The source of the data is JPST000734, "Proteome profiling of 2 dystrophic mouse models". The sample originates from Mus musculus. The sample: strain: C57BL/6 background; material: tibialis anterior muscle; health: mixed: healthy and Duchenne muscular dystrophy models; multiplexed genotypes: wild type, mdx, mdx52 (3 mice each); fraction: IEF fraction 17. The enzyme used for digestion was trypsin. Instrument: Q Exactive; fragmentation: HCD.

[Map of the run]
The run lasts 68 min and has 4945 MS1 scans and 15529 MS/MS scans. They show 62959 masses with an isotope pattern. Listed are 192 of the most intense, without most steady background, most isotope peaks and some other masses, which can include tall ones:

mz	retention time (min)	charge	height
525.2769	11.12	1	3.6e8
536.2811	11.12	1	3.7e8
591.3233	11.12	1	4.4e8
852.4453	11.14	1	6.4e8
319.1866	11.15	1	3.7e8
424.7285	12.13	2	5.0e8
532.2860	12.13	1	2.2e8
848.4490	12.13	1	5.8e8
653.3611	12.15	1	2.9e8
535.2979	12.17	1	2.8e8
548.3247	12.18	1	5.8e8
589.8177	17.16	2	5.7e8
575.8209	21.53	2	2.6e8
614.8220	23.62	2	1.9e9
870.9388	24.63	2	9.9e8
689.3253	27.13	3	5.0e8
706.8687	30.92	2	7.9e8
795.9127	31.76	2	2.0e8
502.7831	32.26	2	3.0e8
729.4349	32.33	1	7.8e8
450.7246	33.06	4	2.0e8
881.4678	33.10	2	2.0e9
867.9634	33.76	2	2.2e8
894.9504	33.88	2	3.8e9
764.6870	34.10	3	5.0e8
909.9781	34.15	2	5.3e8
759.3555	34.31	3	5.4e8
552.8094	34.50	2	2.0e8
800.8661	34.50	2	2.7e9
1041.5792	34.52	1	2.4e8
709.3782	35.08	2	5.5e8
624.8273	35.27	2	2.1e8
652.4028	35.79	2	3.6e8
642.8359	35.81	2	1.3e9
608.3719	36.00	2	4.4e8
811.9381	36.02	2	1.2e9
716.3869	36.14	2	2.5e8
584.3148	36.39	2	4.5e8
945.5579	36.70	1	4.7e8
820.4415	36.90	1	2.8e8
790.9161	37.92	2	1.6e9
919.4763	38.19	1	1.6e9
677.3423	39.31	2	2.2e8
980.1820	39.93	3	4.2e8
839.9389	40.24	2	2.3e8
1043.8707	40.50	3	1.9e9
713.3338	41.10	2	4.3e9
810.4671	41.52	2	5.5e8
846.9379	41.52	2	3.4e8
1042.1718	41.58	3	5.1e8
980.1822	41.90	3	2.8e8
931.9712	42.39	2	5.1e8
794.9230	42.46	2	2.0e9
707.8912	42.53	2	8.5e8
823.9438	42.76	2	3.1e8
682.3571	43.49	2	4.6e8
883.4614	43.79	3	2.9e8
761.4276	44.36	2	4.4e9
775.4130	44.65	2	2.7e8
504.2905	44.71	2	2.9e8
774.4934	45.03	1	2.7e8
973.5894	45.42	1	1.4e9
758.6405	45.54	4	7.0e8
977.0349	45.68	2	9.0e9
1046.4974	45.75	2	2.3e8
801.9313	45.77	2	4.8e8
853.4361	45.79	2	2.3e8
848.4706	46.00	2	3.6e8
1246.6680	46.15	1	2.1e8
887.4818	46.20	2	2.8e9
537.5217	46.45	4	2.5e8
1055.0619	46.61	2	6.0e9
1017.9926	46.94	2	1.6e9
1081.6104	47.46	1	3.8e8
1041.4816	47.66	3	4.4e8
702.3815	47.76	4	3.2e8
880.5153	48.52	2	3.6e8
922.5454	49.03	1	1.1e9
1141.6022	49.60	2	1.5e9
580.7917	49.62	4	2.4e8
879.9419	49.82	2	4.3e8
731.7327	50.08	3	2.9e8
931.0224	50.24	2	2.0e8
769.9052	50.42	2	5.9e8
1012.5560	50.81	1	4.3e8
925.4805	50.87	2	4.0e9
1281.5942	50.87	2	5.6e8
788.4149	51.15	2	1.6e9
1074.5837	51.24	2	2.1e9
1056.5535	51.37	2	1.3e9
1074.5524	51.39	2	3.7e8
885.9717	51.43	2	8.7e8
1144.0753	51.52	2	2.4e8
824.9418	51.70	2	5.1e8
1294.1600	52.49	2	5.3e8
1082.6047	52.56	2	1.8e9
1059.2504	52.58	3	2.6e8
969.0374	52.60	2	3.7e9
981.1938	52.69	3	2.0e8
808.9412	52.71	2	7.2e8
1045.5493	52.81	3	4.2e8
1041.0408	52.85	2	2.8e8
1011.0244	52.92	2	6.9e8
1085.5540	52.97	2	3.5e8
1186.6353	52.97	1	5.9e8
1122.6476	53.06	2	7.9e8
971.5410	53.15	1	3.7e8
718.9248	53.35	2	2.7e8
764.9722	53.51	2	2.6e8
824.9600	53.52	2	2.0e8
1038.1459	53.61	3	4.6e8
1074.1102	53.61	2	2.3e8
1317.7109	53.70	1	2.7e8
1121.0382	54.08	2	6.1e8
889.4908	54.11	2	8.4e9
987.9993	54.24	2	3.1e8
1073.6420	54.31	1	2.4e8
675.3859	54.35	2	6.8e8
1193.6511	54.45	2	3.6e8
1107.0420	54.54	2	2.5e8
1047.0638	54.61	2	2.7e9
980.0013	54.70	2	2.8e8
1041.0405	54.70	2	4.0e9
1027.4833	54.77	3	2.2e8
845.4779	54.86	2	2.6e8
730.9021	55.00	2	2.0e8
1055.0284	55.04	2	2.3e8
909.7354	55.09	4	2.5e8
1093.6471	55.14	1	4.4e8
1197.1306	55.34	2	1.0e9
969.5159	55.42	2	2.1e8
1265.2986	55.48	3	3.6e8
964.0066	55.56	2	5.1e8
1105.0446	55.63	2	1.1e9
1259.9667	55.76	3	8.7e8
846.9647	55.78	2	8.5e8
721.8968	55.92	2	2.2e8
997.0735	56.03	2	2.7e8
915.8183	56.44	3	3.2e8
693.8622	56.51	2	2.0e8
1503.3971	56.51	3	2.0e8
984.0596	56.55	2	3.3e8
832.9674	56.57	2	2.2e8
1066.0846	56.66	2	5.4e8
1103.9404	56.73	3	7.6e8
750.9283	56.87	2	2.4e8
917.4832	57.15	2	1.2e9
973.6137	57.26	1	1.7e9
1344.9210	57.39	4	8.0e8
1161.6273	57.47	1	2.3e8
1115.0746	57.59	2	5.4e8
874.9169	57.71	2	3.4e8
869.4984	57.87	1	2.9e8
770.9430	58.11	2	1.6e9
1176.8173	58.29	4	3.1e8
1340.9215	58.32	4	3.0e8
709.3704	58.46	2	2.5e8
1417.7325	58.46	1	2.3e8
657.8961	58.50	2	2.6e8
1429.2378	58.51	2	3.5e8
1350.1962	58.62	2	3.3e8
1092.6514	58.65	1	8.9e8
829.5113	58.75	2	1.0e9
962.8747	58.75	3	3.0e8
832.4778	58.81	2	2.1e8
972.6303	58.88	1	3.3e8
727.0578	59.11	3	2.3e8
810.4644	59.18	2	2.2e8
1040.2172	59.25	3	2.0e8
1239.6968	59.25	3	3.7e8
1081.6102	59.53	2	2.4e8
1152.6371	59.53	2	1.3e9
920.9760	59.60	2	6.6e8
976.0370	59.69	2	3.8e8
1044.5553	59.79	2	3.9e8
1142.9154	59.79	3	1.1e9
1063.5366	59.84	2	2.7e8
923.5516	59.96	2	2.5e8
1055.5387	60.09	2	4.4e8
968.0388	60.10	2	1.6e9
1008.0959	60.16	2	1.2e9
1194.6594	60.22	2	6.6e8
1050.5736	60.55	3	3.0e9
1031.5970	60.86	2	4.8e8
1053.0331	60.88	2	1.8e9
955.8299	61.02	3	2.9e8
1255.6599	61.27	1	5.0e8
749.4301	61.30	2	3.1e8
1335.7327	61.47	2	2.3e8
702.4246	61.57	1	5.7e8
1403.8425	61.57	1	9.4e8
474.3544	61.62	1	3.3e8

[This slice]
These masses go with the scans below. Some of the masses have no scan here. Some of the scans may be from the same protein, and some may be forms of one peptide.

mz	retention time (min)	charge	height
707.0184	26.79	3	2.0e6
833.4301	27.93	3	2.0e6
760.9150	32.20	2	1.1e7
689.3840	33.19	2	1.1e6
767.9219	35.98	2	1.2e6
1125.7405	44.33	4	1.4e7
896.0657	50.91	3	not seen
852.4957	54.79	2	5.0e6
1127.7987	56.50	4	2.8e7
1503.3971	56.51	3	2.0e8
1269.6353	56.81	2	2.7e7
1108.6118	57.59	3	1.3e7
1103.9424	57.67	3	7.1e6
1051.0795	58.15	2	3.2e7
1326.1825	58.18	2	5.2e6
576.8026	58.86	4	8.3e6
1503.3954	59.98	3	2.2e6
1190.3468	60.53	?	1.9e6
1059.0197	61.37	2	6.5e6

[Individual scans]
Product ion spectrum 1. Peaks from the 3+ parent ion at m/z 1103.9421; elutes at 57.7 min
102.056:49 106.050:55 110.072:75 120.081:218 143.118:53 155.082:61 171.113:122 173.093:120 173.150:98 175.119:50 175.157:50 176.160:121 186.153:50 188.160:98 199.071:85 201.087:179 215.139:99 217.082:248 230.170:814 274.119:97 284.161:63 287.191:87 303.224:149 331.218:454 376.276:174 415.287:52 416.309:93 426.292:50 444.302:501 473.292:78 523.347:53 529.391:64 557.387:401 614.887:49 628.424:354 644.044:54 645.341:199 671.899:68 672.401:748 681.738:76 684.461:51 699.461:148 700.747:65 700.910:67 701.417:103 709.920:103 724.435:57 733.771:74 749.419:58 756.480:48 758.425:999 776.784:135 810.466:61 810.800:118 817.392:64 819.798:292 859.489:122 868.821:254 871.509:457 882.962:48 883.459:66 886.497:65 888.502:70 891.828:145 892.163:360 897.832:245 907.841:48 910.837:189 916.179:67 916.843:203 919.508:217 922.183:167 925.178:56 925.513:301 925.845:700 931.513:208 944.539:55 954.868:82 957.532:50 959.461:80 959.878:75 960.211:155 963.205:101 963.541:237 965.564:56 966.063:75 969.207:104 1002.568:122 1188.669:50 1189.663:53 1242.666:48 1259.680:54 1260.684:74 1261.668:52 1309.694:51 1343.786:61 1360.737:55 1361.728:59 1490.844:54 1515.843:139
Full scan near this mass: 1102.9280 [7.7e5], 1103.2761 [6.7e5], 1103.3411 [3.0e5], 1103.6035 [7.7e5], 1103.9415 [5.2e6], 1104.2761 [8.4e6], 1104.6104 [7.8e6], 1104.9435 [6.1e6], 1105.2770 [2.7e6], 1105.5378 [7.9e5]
Ion assignments:
| m/z | ion |
|---|---|
| 106.050 | y1 |
| 331.218 | b1 |
| 444.302 | b2 |
| 557.387 | b3 |
| 628.424 | b4 |
| 699.461 | b5 |
| 756.480 | b6 |
| 871.509 | b7 |
| 614.887 | b8++ |
| 1343.786 | b9 |
| 672.401 | b9++ |
| 700.910 | b10++ |
| 1515.843 | b11 |
| 758.425 | b11++ |
| 965.564 | b13++ |
| 217.082 | y2-H2O |
| 426.292 | b2-H2O |
| 749.419 | b11-H2O++ |
| 303.224 | a1 |
| 416.309 | a2 |
| 529.391 | a3 |
| 645.341 | internal GDK(tmt)D |
| 102.056 | immonium E |
| 120.081 | immonium F |
| 230.170 | intact tag |
| 701.417 | b10++ isotope |
| 966.063 | b13++ isotope |
Peptide matches: {"(tmt)-TLLAAGDK(tmt)DGDGK(tmt)IGVEEFSTLVAES": 0.99}
From: Parvalbumin alpha (Pvalb, P32848)

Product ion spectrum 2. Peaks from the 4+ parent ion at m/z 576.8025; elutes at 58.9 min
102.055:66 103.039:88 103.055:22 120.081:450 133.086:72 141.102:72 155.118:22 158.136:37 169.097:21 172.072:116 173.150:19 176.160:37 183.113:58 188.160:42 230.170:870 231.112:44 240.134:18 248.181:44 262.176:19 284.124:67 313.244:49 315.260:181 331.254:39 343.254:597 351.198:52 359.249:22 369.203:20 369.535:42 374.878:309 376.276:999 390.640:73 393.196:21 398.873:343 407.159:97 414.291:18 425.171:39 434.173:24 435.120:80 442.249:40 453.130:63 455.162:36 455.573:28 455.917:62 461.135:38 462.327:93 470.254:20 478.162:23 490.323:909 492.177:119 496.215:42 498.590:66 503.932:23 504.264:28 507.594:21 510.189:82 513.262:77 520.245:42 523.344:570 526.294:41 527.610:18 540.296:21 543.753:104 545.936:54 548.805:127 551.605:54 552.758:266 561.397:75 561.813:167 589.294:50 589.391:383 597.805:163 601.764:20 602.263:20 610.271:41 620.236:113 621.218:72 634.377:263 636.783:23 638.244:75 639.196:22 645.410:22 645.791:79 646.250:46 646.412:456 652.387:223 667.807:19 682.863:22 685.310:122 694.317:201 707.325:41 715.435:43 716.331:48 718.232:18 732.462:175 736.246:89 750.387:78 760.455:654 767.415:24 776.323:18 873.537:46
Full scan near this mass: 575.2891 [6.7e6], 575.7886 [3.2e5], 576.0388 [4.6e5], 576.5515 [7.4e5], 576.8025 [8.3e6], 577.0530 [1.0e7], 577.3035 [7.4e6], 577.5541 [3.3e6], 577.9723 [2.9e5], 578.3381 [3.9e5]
Ion assignments:
| m/z | ion |
|---|---|
| 376.276 | y1 |
| 523.344 | y2 |
| 262.176 | y2++ |
| 652.387 | y3 |
| 767.415 | y4 |
| 667.807 | y9++ |
| 716.331 | y10++ |
| 343.254 | b1 |
| 490.323 | b2 |
| 589.391 | b3 |
| 646.412 | b4 |
| 760.455 | b5 |
| 873.537 | b6 |
| 359.249 | y1-NH3 |
| 634.377 | y3-H2O |
| 750.387 | y4-NH3 |
| 707.325 | y10-H2O++ |
| 315.260 | a1 |
| 462.327 | a2 |
| 561.397 | a3 |
| 732.462 | a5 |
| 141.102 | internal PA-CO |
| 169.097 | internal PA |
| 172.072 | internal GN |
| 102.055 | immonium E |
| 120.081 | immonium F |
| 230.170 | intact tag |
Peptide matches: {"(tmt)-LFVGNLPADITEDEFK(tmt) with a calcium ion in place of two protons (+37.947 Da) (unlocalised)": 0.90}
From: Splicing factor, proline- and glutamine-rich (Sfpq, Q8VIJ6)

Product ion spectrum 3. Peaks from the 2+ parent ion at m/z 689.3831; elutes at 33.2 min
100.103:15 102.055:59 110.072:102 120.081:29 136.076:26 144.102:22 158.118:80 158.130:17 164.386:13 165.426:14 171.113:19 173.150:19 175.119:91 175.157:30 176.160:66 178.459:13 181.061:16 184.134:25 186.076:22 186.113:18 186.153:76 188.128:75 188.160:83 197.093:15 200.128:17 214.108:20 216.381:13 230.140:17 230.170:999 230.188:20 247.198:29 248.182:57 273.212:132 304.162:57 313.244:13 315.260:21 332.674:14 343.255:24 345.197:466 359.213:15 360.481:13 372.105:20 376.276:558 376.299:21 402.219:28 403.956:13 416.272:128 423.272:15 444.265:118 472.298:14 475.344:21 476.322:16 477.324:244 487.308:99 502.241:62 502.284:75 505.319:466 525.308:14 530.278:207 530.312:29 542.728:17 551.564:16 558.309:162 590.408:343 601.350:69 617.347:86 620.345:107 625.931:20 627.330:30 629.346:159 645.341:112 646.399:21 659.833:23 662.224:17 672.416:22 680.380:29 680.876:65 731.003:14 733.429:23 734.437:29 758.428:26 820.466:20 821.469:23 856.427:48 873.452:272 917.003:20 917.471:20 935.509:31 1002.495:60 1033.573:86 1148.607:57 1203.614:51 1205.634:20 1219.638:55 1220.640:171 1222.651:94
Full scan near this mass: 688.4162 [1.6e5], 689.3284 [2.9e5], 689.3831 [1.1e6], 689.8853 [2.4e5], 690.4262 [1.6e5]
Ion assignments:
| m/z | ion |
|---|---|
| 376.276 | y1 |
| 505.319 | y2 |
| 620.345 | y3 |
| 733.429 | y4 |
| 820.466 | y5 |
| 1033.573 | y7 |
| 345.197 | b1 |
| 444.265 | b2 |
| 558.309 | b3 |
| 645.341 | b4 |
| 758.428 | b5 |
| 873.452 | b6 |
| 1002.495 | b7 |
| 487.308 | y2-H2O |
| 402.219 | y5-NH3++ |
| 917.471 | y6-NH3 |
| 627.330 | b4-H2O |
| 856.427 | b6-NH3 |
| 416.272 | a2 |
| 530.312 | a3 |
| 617.347 | a4 |
| 680.380 | parent-H2O++ |
| 680.876 | parent-NH3++ |
| 102.055 | immonium E |
| 230.170 | intact tag |
Peptide matches: {"(tmt)-DVNSLDEK(tmt)": 0.99}
From: A-kinase anchor protein 13 (Akap13, E9Q394)

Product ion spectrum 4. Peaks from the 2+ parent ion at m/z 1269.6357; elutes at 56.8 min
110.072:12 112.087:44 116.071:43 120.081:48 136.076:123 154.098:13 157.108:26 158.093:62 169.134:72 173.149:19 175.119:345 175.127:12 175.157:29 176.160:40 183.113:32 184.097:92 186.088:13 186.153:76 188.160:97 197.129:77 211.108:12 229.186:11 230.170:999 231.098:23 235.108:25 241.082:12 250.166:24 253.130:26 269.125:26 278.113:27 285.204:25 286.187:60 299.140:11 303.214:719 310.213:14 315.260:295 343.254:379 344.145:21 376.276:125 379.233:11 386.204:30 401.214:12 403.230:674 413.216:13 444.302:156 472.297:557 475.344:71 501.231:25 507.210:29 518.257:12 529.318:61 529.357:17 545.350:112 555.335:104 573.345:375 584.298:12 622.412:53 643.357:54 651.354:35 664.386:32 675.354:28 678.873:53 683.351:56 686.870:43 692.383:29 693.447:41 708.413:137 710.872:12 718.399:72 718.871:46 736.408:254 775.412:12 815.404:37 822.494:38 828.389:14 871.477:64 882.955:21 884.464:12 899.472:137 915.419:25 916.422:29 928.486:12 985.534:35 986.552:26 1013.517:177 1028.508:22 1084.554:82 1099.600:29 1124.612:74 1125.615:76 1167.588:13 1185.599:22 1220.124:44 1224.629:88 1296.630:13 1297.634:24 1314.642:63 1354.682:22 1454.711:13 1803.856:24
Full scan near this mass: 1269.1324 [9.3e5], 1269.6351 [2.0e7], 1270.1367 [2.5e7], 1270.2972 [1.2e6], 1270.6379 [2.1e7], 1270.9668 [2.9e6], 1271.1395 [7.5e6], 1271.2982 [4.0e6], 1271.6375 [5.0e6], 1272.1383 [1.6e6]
Ion assignments:
| m/z | ion |
|---|---|
| 175.119 | y1 |
| 403.230 | y2 |
| 518.257 | y3 |
| 828.389 | y5 |
| 915.419 | y6 |
| 1028.508 | y7 |
| 1224.629 | y9 |
| 1454.711 | y11 |
| 343.254 | b1 |
| 472.297 | b2 |
| 573.345 | b3 |
| 736.408 | b4 |
| 899.472 | b5 |
| 1013.517 | b6 |
| 1084.554 | b7 |
| 1185.599 | b8 |
| 1314.642 | b9 |
| 157.108 | y1-H2O |
| 158.093 | y1-NH3 |
| 386.204 | y2-NH3 |
| 501.231 | y3-NH3 |
| 555.335 | b3-H2O |
| 718.399 | b4-H2O |
| 1167.588 | b8-H2O |
| 1296.630 | b9-H2O |
| 315.260 | a1 |
| 444.302 | a2 |
| 545.350 | a3 |
| 708.413 | a4 |
| 871.477 | a5 |
| 169.134 | internal PV-CO |
| 186.088 | internal NA |
| 197.129 | internal PV |
| 231.098 | internal ET |
| 235.108 | internal SF |
| 278.113 | internal YN |
| 310.213 | internal PVI |
| 344.145 | internal DK(succ) |
| 507.210 | internal YDK(succ) |
| 112.087 | immonium R-NH3 |
| 120.081 | immonium F |
| 136.076 | immonium Y |
| 230.170 | intact tag |
| 916.422 | y6 isotope |
Peptide matches: {"(tmt)-LETYYNATEPVISFYDK(succ)R": 0.80, "none of these": 0.20}
From: Adenylate kinase isoenzyme 1 (Ak1, Q9R0Y5), if the peptide is right

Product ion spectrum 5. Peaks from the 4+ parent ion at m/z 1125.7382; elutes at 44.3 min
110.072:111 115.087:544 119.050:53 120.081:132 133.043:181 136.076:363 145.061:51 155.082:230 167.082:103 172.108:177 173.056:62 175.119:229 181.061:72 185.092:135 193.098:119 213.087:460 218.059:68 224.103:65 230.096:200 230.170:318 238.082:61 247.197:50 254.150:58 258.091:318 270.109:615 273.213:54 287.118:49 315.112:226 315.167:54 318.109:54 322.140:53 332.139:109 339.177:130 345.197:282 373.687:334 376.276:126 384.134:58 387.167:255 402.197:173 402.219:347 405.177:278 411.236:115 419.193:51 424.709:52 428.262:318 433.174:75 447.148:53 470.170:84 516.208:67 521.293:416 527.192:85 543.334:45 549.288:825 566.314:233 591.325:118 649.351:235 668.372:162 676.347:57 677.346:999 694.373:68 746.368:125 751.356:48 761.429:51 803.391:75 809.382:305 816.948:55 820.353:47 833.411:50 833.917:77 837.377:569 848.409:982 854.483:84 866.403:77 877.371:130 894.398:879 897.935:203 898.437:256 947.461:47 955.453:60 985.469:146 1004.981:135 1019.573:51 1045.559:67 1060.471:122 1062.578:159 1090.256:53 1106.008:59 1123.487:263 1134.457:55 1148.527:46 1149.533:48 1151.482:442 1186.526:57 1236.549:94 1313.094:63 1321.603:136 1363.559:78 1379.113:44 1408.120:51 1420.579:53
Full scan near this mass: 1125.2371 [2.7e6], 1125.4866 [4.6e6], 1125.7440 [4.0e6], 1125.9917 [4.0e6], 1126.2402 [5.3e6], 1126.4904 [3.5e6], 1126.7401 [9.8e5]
Ion assignments:
| m/z | ion |
|---|---|
| 175.119 | y1 |
| 428.262 | y4 |
| 591.325 | y5 |
| 751.356 | y6 |
| 848.409 | y7 |
| 424.709 | y7++ |
| 985.469 | y8 |
| 1148.527 | y9 |
| 833.411 | y11++ |
| 897.935 | y12++ |
| 955.453 | y13++ |
| 1004.981 | y14++ |
| 1106.008 | y16++ |
| 1236.549 | y18++ |
| 1321.603 | y20++ |
| 1379.113 | y21++ |
| 345.197 | b1 |
| 402.219 | b2 |
| 549.288 | b3 |
| 677.346 | b4 |
| 837.377 | b5 |
| 894.398 | b6 |
| 1151.482 | b8 |
| 1363.559 | b10 |
| 1420.579 | b11 |
| 411.236 | y4-NH3 |
| 1313.094 | y20-NH3++ |
| 820.353 | b5-NH3 |
| 877.371 | b6-NH3 |
| 1134.457 | b8-NH3 |
| 521.293 | a3 |
| 649.351 | a4 |
| 809.382 | a5 |
| 866.403 | a6 |
| 1123.487 | a8 |
| 145.061 | internal DG-CO |
| 155.082 | internal GP |
| 173.056 | internal DG |
| 185.092 | internal PD-CO |
| 213.087 | internal PD |
| 218.059 | internal C(cam)G |
| 230.096 | internal PC(cam)-CO |
| 254.150 | internal PGV |
| 258.091 | internal PC(cam) |
| 270.109 | internal PDG |
| 315.112 | internal C(cam)GP |
| 322.140 | internal GYT |
| 433.174 | internal PDGY |
| 470.170 | internal PC(cam)PD |
| 527.192 | internal PC(cam)PDG |
| 110.072 | immonium H |
| 120.081 | immonium F |
| 133.043 | immonium C(cam) |
| 136.076 | immonium Y |
| 230.170 | intact tag |
| 833.917 | y11++ isotope |
| 898.437 | y12++ isotope |
| 1149.533 | y9 isotope |
Peptide matches: {"(tmt)-DGFQC(cam)GPC(cam)PDGYTGN(deam)GITC(cam)SDVDEC(cam)K(tmt)YHPC(cam)YPGVR picked at isotope +2": 0.90}
From: Thrombospondin-4 (Thbs4, Q9Z1T2)

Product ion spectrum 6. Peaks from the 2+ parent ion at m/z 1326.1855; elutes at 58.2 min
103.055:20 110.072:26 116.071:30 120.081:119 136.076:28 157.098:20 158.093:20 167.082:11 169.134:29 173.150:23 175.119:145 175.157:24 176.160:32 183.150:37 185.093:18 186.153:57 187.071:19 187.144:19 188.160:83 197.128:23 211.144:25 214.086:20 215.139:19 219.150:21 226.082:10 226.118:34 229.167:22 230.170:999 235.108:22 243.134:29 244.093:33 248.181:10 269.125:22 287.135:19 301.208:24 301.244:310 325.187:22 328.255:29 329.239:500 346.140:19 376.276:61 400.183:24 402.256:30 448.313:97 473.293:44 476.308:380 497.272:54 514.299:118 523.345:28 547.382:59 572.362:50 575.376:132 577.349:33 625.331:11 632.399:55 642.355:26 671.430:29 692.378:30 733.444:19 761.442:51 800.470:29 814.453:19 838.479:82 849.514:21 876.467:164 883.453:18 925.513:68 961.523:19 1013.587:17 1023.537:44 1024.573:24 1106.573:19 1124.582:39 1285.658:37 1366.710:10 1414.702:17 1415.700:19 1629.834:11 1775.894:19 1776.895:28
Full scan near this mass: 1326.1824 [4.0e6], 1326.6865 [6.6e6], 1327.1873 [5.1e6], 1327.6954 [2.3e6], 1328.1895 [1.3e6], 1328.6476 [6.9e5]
Ion assignments:
| m/z | ion |
|---|---|
| 175.119 | y1 |
| 514.299 | y4 |
| 642.355 | y5 |
| 838.479 | y7 |
| 925.513 | y8 |
| 1024.573 | y9 |
| 1285.658 | y11 |
| 1414.702 | y12 |
| 1775.894 | y15 |
| 329.239 | b1 |
| 476.308 | b2 |
| 575.376 | b3 |
| 632.399 | b4 |
| 761.442 | b5 |
| 876.467 | b6 |
| 1023.537 | b7 |
| 1124.582 | b8 |
| 1366.710 | b10 |
| 158.093 | y1-NH3 |
| 287.135 | y2-NH3 |
| 497.272 | y4-NH3 |
| 625.331 | y5-NH3 |
| 1106.573 | b8-H2O |
| 301.244 | a1 |
| 448.313 | a2 |
| 547.382 | a3 |
| 733.444 | a5 |
| 157.098 | internal VG |
| 167.082 | internal SP-H2O |
| 169.134 | internal PV-CO |
| 183.150 | internal PL-CO |
| 185.093 | internal SP |
| 187.071 | internal GE |
| 187.144 | internal TI-CO |
| 197.128 | internal PV |
| 211.144 | internal PL |
| 215.139 | internal TI |
| 226.118 | internal QP |
| 243.134 | internal IE |
| 325.187 | internal PVQ |
| 120.081 | immonium F |
| 230.170 | intact tag |
| 1415.700 | y12 isotope |
| 1776.895 | y15 isotope |
Peptide matches: {"(tmt)-VFVGEDFTIEC(cam)TVSPVQPLER": 0.99}
From: Intercellular adhesion molecule 2 (Icam2, P35330)

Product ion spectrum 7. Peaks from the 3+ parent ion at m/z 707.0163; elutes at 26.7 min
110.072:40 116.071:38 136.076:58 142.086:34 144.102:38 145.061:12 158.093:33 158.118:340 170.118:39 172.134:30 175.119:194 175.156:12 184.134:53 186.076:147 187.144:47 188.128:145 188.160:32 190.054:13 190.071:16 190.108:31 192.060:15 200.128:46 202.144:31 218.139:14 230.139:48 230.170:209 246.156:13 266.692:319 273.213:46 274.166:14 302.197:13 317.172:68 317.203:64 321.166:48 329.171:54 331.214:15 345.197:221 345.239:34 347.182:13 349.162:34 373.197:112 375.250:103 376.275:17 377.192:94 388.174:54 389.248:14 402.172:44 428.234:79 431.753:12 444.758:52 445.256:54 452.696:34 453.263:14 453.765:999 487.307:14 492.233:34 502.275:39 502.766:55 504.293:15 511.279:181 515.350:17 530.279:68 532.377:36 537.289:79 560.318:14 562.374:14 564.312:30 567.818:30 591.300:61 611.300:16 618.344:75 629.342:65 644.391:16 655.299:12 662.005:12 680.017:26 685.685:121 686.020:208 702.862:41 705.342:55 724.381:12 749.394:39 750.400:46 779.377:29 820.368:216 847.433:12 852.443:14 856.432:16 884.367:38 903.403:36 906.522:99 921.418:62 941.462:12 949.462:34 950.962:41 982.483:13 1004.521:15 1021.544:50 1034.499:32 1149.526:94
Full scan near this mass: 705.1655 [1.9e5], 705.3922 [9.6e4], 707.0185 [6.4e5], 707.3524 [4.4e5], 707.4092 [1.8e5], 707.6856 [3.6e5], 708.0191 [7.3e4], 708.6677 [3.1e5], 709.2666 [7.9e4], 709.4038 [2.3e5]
Ion assignments:
| m/z | ion |
|---|---|
| 175.119 | y1 |
| 532.377 | y2 |
| 266.692 | y2++ |
| 331.214 | y3++ |
| 906.522 | y6 |
| 453.765 | y6++ |
| 1021.544 | y7 |
| 511.279 | y7++ |
| 567.818 | y8++ |
| 618.344 | y9++ |
| 345.197 | b1 |
| 492.233 | b2 |
| 655.299 | b3 |
| 884.367 | b5 |
| 158.093 | y1-NH3 |
| 515.350 | y2-NH3 |
| 644.391 | y3-NH3 |
| 444.758 | y6-H2O++ |
| 445.256 | y6-NH3++ |
| 1004.521 | y7-NH3 |
| 502.275 | y7-H2O++ |
| 502.766 | y7-NH3++ |
| 428.234 | b2-CH4SO |
| 591.300 | b3-CH4SO |
| 705.342 | b4-CH4SO |
| 820.368 | b5-CH4SO |
| 921.418 | b6-CH4SO |
| 1034.499 | b7-CH4SO |
| 1149.526 | b8-CH4SO |
| 317.203 | a1 |
| 685.685 | parent-CH4SO+++ |
| 145.061 | internal GS |
| 487.307 | internal EK(tmt) |
| 136.076 | immonium Y |
| 230.170 | intact tag |
| 686.020 | parent-CH4SO+++ isotope |
Peptide matches: {"(tmt)-DM(ox)YNDTLN(deam)GSTEK(tmt)R": 0.99}
From: KH domain-containing RNA-binding protein QKI (Qki, Q9QYS9)

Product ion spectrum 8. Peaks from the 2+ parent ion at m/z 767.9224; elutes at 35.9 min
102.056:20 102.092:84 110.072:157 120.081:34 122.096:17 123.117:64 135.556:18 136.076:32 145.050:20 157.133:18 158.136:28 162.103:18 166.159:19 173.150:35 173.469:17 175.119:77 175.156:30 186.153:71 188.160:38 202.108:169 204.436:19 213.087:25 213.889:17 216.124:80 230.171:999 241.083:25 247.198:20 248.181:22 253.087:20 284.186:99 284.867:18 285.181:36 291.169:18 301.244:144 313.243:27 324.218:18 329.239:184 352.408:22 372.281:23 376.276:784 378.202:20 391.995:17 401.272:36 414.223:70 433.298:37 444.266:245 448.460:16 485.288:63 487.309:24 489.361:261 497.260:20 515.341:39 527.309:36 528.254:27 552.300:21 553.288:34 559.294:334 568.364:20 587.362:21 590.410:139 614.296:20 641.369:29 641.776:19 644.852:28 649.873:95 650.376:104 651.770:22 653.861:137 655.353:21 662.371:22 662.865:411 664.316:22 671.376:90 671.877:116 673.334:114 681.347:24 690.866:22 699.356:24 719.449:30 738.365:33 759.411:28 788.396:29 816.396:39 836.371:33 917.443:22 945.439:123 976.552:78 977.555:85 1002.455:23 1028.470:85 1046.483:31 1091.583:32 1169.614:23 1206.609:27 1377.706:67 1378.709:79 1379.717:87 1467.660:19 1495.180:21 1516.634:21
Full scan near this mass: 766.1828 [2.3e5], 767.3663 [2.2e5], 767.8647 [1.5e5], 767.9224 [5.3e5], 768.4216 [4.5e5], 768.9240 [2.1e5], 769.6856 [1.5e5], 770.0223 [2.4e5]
Ion assignments:
| m/z | ion |
|---|---|
| 376.276 | y1 |
| 489.361 | y2 |
| 590.410 | y3 |
| 719.449 | y4 |
| 976.552 | y6 |
| 1091.583 | y7 |
| 1206.609 | y8 |
| 329.239 | b1 |
| 444.266 | b2 |
| 559.294 | b3 |
| 673.334 | b4 |
| 816.396 | b5 |
| 945.439 | b6 |
| 1046.483 | b7 |
| 1028.470 | b7-H2O |
| 301.244 | a1 |
| 788.396 | a5 |
| 917.443 | a6 |
| 759.411 | parent-NH3++ |
| 102.056 | immonium E |
| 230.171 | intact tag |
| 977.555 | y6 isotope |
Peptide matches: {"(tmt)-VDDNE(me)ETIK(tmt)": 0.90}
From: Adenylate kinase isoenzyme 1 (Ak1, Q9R0Y5)

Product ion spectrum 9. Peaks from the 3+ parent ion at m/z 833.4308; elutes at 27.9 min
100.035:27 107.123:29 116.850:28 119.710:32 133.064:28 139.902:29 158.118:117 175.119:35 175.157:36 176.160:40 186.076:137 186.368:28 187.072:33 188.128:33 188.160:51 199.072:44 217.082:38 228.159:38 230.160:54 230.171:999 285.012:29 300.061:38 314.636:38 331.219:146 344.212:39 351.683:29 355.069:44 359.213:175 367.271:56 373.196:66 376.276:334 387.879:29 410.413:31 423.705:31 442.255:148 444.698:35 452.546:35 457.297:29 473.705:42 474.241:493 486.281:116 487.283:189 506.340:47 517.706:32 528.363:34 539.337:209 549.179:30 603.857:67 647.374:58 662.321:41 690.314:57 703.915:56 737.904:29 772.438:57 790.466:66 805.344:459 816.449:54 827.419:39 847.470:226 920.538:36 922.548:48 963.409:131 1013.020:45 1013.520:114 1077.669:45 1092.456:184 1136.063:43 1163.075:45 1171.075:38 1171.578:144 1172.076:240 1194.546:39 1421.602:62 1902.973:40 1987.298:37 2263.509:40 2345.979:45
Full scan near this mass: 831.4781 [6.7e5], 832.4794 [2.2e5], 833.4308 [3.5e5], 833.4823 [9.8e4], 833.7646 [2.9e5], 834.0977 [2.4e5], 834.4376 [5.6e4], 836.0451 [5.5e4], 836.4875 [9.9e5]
Ion assignments:
| m/z | ion |
|---|---|
| 376.276 | y1 |
| 367.271 | y2++ |
| 1077.669 | y5 |
| 539.337 | y5++ |
| 603.857 | y6++ |
| 647.374 | y7++ |
| 703.915 | y8++ |
| 847.470 | y11++ |
| 1013.020 | y14++ |
| 359.213 | b1 |
| 474.241 | b2 |
| 690.314 | b4 |
| 805.344 | b5 |
| 963.409 | b7 |
| 1092.456 | b8 |
| 1421.602 | b11 |
| 331.219 | a1 |
| 662.321 | a4 |
| 827.419 | parent-H2O+++ |
| 187.072 | internal GE |
| 199.072 | internal SE-H2O |
| 217.082 | internal SE |
| 230.171 | intact tag |
Peptide matches: {"(tmt)-EDSEDTGELSESQEK(tmt)K(tmt)": 0.99}
From: SH3 domain-binding glutamic acid-rich protein (Sh3bgr, Q9WUZ7)

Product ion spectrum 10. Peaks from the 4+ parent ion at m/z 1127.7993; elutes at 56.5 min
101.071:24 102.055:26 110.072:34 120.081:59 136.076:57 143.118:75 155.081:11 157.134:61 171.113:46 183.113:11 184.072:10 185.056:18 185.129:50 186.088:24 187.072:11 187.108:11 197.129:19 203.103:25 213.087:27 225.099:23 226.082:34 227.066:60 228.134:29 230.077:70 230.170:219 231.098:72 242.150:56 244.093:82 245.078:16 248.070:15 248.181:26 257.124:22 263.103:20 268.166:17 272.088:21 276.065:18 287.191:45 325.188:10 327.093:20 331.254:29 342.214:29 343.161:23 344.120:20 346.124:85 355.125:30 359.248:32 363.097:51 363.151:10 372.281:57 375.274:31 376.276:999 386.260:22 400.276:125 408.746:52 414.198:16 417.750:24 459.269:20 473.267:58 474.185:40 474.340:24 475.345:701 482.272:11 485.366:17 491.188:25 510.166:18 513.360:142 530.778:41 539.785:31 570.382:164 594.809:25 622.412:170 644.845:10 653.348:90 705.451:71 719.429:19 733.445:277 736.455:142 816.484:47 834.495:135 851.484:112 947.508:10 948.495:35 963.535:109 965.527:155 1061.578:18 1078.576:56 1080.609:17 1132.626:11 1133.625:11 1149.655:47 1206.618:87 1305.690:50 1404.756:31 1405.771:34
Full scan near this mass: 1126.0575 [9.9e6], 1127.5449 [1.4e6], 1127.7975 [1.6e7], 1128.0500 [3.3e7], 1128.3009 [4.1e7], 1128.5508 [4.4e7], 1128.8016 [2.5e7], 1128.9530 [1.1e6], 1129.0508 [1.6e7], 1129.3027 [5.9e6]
Ion assignments:
| m/z | ion |
|---|---|
| 376.276 | y1 |
| 475.345 | y2 |
| 622.412 | y3 |
| 736.455 | y4 |
| 851.484 | y5 |
| 965.527 | y6 |
| 1149.655 | y8 |
| 287.191 | b1 |
| 400.276 | b2 |
| 513.360 | b3 |
| 570.382 | b4 |
| 733.445 | b5 |
| 834.495 | b6 |
| 963.535 | b7 |
| 1206.618 | b9 |
| 1305.690 | b10 |
| 1404.756 | b11 |
| 359.248 | y1-NH3 |
| 719.429 | y4-NH3 |
| 947.508 | y6-H2O |
| 948.495 | y6-NH3 |
| 1061.578 | y7-NH3 |
| 1132.626 | y8-NH3 |
| 816.484 | b6-H2O |
| 372.281 | a2 |
| 485.366 | a3 |
| 705.451 | a5 |
| 143.118 | internal LG-CO |
| 157.134 | internal IA-CO |
| 171.113 | internal LG |
| 185.129 | internal IA |
| 186.088 | internal GAG |
| 187.072 | internal DA |
| 187.108 | internal VS |
| 203.103 | internal TE-CO |
| 213.087 | internal TE-H2O |
| 225.099 | internal SH |
| 227.066 | internal ED-H2O |
| 228.134 | internal QV |
| 230.077 | internal ND |
| 231.098 | internal TE |
| 242.150 | internal AGI |
| 244.093 | internal DQ |
| 245.078 | internal ED |
| 248.070 | internal SC(cam) |
| 257.124 | internal AGAG |
| 263.103 | internal DF |
| 276.065 | internal C(cam)D |
| 343.161 | internal DQV |
| 344.120 | internal NDN |
| 346.124 | internal TED |
| 363.097 | internal SC(cam)D |
| 414.198 | internal ALND |
| 474.185 | internal TEDQ |
| 491.188 | internal NDNF |
| 510.166 | internal SC(cam)DF |
| 101.071 | immonium Q |
| 102.055 | immonium E |
| 110.072 | immonium H |
| 120.081 | immonium F |
| 136.076 | immonium Y |
| 230.170 | intact tag |
| 1133.625 | y8-NH3 isotope |
| 1405.771 | b11 isotope |
Peptide matches: {"(tmt)-GILGYTEDQVVSC(cam)DFNSNSHSSTFDAGAGIALNDNFVK(tmt)": 0.90}
From: Glyceraldehyde-3-phosphate dehydrogenase (Gapdh, P16858)

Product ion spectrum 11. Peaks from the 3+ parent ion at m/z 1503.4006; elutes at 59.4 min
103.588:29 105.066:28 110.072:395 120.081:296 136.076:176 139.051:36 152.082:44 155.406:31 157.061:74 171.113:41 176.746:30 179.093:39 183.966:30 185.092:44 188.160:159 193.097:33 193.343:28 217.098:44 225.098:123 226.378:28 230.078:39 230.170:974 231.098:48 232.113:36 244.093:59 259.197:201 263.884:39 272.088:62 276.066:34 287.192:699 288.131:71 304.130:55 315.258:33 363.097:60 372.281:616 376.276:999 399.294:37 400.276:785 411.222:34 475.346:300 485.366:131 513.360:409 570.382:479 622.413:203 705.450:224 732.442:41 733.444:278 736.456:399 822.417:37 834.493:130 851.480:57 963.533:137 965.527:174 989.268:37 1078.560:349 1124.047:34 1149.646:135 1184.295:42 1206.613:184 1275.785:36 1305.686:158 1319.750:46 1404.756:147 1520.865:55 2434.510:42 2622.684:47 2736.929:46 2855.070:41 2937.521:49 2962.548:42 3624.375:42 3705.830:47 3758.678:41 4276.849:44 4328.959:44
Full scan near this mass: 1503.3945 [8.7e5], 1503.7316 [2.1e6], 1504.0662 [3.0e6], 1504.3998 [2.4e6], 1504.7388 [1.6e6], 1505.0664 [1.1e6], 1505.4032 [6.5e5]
Same neutral mass as scan 10, in a different charge state, but 3 min later. The peaks in common include that scan's b11, y1, y2, y3, y4, y5, y6 and y8.
Ion assignments:
| m/z | ion |
|---|---|
| 376.276 | y1 |
| 475.346 | y2 |
| 622.413 | y3 |
| 736.456 | y4 |
| 851.480 | y5 |
| 965.527 | y6 |
| 1149.646 | y8 |
| 1319.750 | y10 |
| 287.192 | b1 |
| 400.276 | b2 |
| 513.360 | b3 |
| 570.382 | b4 |
| 733.444 | b5 |
| 834.493 | b6 |
| 963.533 | b7 |
| 1078.560 | b8 |
| 1206.613 | b9 |
| 1305.686 | b10 |
| 1404.756 | b11 |
| 3758.678 | y33-NH3 |
| 259.197 | a1 |
| 372.281 | a2 |
| 485.366 | a3 |
| 705.450 | a5 |
| 171.113 | internal LG |
| 225.098 | internal SH |
| 230.078 | internal ND |
| 231.098 | internal TE |
| 244.093 | internal DQ |
| 276.066 | internal C(cam)D |
| 363.097 | internal SC(cam)D |
| 110.072 | immonium H |
| 120.081 | immonium F |
| 136.076 | immonium Y |
| 230.170 | intact tag |
Peptide matches: {"(tmt)-GILGYTEDQVVSC(cam)DFNSNSHSSTFDAGAGIALNDNFVK(tmt)": 0.99}
From: Glyceraldehyde-3-phosphate dehydrogenase (Gapdh, P16858)

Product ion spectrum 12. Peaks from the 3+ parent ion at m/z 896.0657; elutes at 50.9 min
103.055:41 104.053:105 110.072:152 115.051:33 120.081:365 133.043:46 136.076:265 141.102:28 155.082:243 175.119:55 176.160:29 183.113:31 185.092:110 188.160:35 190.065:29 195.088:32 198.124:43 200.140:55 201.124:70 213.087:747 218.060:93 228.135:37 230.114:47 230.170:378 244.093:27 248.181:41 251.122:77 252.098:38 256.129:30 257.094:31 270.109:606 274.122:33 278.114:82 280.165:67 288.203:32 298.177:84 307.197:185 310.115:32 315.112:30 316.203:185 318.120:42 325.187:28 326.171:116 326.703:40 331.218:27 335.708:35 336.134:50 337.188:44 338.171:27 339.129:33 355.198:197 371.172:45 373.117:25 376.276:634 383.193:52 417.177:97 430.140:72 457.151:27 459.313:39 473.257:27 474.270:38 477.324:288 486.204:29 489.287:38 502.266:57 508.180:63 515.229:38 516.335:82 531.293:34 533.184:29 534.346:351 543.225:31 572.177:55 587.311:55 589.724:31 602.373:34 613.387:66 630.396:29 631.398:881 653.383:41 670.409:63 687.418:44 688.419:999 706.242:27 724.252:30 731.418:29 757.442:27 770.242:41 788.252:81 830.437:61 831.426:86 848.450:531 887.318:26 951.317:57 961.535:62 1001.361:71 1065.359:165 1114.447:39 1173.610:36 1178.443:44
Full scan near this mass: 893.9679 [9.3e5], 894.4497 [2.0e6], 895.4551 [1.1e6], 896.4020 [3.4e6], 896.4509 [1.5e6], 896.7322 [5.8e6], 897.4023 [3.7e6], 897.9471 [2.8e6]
Ion assignments:
| m/z | ion |
|---|---|
| 376.276 | y1 |
| 477.324 | y2 |
| 534.346 | y3 |
| 631.398 | y4 |
| 316.203 | y4++ |
| 688.419 | y5 |
| 848.450 | y6 |
| 961.535 | y7 |
| 1173.610 | y9 |
| 587.311 | y9++ |
| 457.151 | b4 |
| 572.177 | b5 |
| 788.252 | b7 |
| 951.317 | b8 |
| 1065.359 | b9 |
| 533.184 | b9++ |
| 1178.443 | b10 |
| 589.724 | b10++ |
| 459.313 | y2-H2O |
| 516.335 | y3-H2O |
| 613.387 | y4-H2O |
| 307.197 | y4-H2O++ |
| 670.409 | y5-H2O |
| 335.708 | y5-H2O++ |
| 830.437 | y6-H2O |
| 831.426 | y6-NH3 |
| 508.180 | b5-CH4SO |
| 724.252 | b7-CH4SO |
| 770.242 | b7-H2O |
| 887.318 | b8-CH4SO |
| 1001.361 | b9-CH4SO |
| 1114.447 | b10-CH4SO |
| 155.082 | internal GP |
| 185.092 | internal PD-CO |
| 190.065 | internal C(cam)G-CO |
| 195.088 | internal HG |
| 200.140 | internal NI-CO |
| 213.087 | internal PD |
| 218.060 | internal C(cam)G |
| 228.135 | internal NI |
| 256.129 | internal PGT |
| 270.109 | internal GPD |
| 274.122 | internal IC(cam) |
| 278.114 | internal YN |
| 310.115 | internal HGD |
| 315.112 | internal C(cam)GP |
| 326.171 | internal PDI |
| 383.193 | internal GPDI |
| 417.177 | internal FGPD |
| 486.204 | internal PDIC(cam) |
| 543.225 | internal PDIC(cam)G |
| 104.053 | immonium M |
| 110.072 | immonium H |
| 120.081 | immonium F |
| 133.043 | immonium C(cam) |
| 136.076 | immonium Y |
| 230.170 | intact tag |
Peptide matches: {"DM(ox)HGDSEYNIMFGPDIC(cam)GPGTK(tmt)": 0.90, "DMH(ox)GDSEYNIMFGPDIC(cam)GPGTK(tmt)": 0.10}
Same sequence; the site is what is uncertain.
From: Calreticulin (Calr, P14211)

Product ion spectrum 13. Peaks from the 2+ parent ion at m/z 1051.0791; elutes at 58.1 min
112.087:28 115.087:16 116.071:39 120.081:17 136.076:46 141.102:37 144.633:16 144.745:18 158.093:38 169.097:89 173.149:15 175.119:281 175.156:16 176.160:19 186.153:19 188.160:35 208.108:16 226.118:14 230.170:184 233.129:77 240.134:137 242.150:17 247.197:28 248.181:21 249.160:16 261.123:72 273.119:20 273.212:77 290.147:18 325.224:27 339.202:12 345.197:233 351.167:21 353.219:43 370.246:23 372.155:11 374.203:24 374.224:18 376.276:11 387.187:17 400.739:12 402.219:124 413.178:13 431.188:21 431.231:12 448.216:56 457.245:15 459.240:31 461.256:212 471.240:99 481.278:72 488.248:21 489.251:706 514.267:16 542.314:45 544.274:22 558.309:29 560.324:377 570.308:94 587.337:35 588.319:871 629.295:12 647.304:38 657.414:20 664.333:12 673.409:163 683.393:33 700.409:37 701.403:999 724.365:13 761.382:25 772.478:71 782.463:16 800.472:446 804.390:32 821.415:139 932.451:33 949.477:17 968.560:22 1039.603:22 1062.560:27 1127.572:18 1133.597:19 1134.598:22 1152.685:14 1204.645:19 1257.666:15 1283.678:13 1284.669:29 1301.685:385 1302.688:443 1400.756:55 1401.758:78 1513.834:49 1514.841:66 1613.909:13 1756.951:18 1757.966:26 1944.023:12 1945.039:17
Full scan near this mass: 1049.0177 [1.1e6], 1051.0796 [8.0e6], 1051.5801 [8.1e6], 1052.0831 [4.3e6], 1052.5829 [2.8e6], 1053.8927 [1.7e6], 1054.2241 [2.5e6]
Ion assignments:
| m/z | ion |
|---|---|
| 175.119 | y1 |
| 290.147 | y2 |
| 448.216 | y4 |
| 724.365 | y6 |
| 821.415 | y7 |
| 949.477 | y8 |
| 1062.560 | y9 |
| 1133.597 | y10 |
| 1301.685 | y12 |
| 1400.756 | y13 |
| 1513.834 | y14 |
| 1756.951 | y17 |
| 345.197 | b1 |
| 402.219 | b2 |
| 489.251 | b3 |
| 588.319 | b4 |
| 701.403 | b5 |
| 800.472 | b6 |
| 968.560 | b8 |
| 1039.603 | b9 |
| 1152.685 | b10 |
| 158.093 | y1-NH3 |
| 273.119 | y2-NH3 |
| 431.188 | y4-NH3 |
| 544.274 | y5-NH3 |
| 804.390 | y7-NH3 |
| 932.451 | y8-NH3 |
| 1283.678 | y12-H2O |
| 1284.669 | y12-NH3 |
| 471.240 | b3-H2O |
| 570.308 | b4-H2O |
| 683.393 | b5-H2O |
| 782.463 | b6-H2O |
| 374.224 | a2 |
| 461.256 | a3 |
| 560.324 | a4 |
| 673.409 | a5 |
| 772.478 | a6 |
| 141.102 | internal PA-CO |
| 169.097 | internal PA |
| 226.118 | internal QP |
| 233.129 | internal PY-CO |
| 240.134 | internal PAA |
| 242.150 | internal LQ |
| 261.123 | internal PY |
| 339.202 | internal LQP |
| 353.219 | internal PAAL |
| 387.187 | internal LGTD |
| 431.231 | internal PYLG |
| 481.278 | internal PAALQ |
| 647.304 | internal PYLGTD |
| 112.087 | immonium R-NH3 |
| 136.076 | immonium Y |
| 230.170 | intact tag |
| 1134.598 | y10 isotope |
| 1302.688 | y12 isotope |
| 1401.758 | y13 isotope |
| 1514.841 | y14 isotope |
| 1757.966 | y17 isotope |
Peptide matches: {"(tmt)-DGSVLVPAALQPYLGTDR": 0.99}
From: Serine--tRNA ligase, mitochondrial (Sars2, Q9JJL8)

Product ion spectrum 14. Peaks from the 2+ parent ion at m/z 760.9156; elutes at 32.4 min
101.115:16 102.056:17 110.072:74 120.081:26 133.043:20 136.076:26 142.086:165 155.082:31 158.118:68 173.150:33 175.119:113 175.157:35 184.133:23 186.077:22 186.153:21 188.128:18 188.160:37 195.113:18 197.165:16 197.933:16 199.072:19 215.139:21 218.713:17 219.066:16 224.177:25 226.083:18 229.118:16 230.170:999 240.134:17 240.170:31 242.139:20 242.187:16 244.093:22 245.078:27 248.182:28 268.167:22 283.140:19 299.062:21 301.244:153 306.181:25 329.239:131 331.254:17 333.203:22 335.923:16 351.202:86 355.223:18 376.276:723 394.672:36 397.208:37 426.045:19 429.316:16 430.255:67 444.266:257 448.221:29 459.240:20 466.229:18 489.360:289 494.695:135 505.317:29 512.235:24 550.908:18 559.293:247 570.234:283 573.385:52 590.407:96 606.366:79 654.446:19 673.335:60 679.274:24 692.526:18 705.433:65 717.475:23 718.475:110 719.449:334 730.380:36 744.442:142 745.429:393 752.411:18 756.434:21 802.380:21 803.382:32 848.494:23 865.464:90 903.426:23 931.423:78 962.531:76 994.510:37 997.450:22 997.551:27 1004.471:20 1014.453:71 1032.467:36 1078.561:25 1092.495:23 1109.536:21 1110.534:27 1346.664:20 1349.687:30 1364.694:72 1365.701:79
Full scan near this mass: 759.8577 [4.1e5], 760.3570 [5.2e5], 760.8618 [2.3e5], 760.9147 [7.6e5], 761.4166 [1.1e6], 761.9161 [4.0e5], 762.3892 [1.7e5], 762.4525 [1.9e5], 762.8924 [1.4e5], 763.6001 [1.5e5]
Relative to scan 8, this peptide measures about 14.01 Da lighter. Recurring here: that scan's b1, b2, b3, b4, y1, y2, y3 and y4. Shifted by that mass: that scan's b5 to 802.380, b6 to 931.423, b7 to 1032.467, y6 to 962.531.
Ion assignments:
| m/z | ion |
|---|---|
| 376.276 | y1 |
| 489.360 | y2 |
| 590.407 | y3 |
| 719.449 | y4 |
| 848.494 | y5 |
| 962.531 | y6 |
| 329.239 | b1 |
| 444.266 | b2 |
| 559.293 | b3 |
| 673.335 | b4 |
| 802.380 | b5 |
| 931.423 | b6 |
| 1032.467 | b7 |
| 573.385 | y3-NH3 |
| 1014.453 | b7-H2O |
| 301.244 | a1 |
| 903.426 | a6 |
| 1004.471 | a7 |
| 102.056 | immonium E |
| 230.170 | intact tag |
Peptide matches: {"(tmt)-VDDNEETIK(tmt)": 0.99}
From: Adenylate kinase isoenzyme 1 (Ak1, Q9R0Y5)

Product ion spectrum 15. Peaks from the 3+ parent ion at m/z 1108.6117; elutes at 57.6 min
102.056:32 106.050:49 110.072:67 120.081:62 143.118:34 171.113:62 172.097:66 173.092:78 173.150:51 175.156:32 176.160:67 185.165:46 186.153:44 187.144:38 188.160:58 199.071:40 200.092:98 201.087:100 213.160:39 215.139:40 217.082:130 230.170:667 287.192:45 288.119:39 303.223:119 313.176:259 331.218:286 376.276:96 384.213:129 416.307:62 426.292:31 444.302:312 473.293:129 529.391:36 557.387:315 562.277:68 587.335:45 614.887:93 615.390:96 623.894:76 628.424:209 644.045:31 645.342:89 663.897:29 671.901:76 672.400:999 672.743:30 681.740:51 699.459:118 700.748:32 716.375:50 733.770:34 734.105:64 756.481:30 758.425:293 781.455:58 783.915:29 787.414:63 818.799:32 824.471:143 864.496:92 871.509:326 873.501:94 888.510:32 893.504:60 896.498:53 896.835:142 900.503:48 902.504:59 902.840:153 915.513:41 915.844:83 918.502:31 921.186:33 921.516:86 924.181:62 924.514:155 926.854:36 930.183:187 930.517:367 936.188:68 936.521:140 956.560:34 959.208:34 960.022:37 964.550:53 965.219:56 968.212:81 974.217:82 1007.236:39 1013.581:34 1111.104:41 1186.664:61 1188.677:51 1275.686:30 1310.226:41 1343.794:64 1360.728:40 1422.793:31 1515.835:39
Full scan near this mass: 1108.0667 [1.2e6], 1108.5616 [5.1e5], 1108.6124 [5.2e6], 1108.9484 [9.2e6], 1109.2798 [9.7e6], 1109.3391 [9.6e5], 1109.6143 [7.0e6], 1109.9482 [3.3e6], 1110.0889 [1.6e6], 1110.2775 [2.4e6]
Ion assignments: none
Peptide matches: none found

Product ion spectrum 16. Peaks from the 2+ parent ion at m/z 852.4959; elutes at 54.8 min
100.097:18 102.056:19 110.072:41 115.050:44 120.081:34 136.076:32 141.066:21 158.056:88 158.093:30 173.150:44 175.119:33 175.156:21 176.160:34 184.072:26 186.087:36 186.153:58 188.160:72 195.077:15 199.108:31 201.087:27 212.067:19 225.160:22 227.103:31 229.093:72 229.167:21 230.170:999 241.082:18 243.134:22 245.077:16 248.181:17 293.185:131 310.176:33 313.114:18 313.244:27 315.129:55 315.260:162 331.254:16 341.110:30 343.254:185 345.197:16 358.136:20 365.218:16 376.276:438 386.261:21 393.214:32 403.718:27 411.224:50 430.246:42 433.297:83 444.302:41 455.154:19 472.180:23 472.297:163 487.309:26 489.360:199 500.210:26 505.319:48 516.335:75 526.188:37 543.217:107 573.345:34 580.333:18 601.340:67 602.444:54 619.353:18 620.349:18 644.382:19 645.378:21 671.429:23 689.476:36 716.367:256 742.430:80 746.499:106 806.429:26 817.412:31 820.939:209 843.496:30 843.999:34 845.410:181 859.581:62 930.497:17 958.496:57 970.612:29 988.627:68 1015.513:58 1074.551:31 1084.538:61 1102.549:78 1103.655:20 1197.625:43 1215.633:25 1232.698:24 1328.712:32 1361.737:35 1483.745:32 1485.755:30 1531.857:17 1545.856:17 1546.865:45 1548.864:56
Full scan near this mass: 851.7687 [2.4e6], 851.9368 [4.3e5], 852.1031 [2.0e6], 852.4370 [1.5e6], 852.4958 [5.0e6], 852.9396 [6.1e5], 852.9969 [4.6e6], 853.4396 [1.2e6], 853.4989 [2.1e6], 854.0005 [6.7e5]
Ion assignments:
| m/z | ion |
|---|---|
| 376.276 | y1 |
| 489.360 | y2 |
| 602.444 | y3 |
| 689.476 | y4 |
| 746.499 | y5 |
| 859.581 | y6 |
| 988.627 | y7 |
| 1103.655 | y8 |
| 1232.698 | y9 |
| 1361.737 | y10 |
| 343.254 | b1 |
| 472.297 | b2 |
| 601.340 | b3 |
| 716.367 | b4 |
| 845.410 | b5 |
| 958.496 | b6 |
| 1015.513 | b7 |
| 1102.549 | b8 |
| 1215.633 | b9 |
| 1328.712 | b10 |
| 970.612 | y7-H2O |
| 1084.538 | b8-H2O |
| 1197.625 | b9-H2O |
| 315.260 | a1 |
| 444.302 | a2 |
| 573.345 | a3 |
| 817.412 | a5 |
| 930.497 | a6 |
| 1074.551 | a8 |
| 843.496 | parent-H2O++ |
| 243.134 | internal EL |
| 245.077 | internal ED |
| 102.056 | immonium E |
| 230.170 | intact tag |
| 843.999 | parent-H2O++ isotope |
Peptide matches: {"(tmt)-IEEDELGSILK(tmt)": 0.99}
From: Parvalbumin alpha (Pvalb, P32848)

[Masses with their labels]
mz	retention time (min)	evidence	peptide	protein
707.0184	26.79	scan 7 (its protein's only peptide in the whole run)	(tmt)-DM(ox)YNDTLN(deam)GSTEK(tmt)R	Qki (rests on one peptide)
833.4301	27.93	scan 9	(tmt)-EDSEDTGELSESQEK(tmt)K(tmt)	Sh3bgr
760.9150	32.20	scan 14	(tmt)-VDDNEETIK(tmt)	Ak1
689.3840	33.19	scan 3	(tmt)-DVNSLDEK(tmt)	Akap13
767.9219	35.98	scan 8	(tmt)-VDDNE(me)ETIK(tmt)	Ak1
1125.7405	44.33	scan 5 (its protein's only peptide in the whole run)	(tmt)-DGFQC(cam)GPC(cam)PDGYTGN(deam)GITC(cam)SDVDEC(cam)K(tmt)YHPC(cam)YPGVR picked at isotope +2	Thbs4 (rests on one peptide)
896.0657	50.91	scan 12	DM(ox)HGDSEYNIMFGPDIC(cam)GPGTK(tmt) (site uncertain)	Calr
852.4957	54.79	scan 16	(tmt)-IEEDELGSILK(tmt)	Pvalb
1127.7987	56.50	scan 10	(tmt)-GILGYTEDQVVSC(cam)DFNSNSHSSTFDAGAGIALNDNFVK(tmt)	Gapdh
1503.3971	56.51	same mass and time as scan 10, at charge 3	(tmt)-GILGYTEDQVVSC(cam)DFNSNSHSSTFDAGAGIALNDNFVK(tmt)	Gapdh
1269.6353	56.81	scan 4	(tmt)-LETYYNATEPVISFYDK(succ)R (uncertain)	Ak1, if the peptide is right
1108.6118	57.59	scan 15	unassigned	-
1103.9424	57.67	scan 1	(tmt)-TLLAAGDK(tmt)DGDGK(tmt)IGVEEFSTLVAES	Pvalb
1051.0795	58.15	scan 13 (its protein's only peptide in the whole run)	(tmt)-DGSVLVPAALQPYLGTDR	Sars2 (rests on one peptide)
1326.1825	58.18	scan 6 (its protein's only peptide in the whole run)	(tmt)-VFVGEDFTIEC(cam)TVSPVQPLER	Icam2 (rests on one peptide)
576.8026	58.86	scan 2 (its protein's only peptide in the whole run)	(tmt)-LFVGNLPADITEDEFK(tmt), carrying a calcium ion in place of two protons (+37.947 Da) at an undetermined site	Sfpq (rests on one peptide)
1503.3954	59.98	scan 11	(tmt)-GILGYTEDQVVSC(cam)DFNSNSHSSTFDAGAGIALNDNFVK(tmt)	Gapdh
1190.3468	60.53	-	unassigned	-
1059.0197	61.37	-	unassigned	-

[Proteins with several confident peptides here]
- Scans 1 and 16: 2 peptides of Parvalbumin alpha (Pvalb, P32848). These scans cover residues 59-69 and 85-110 of its 110 residues.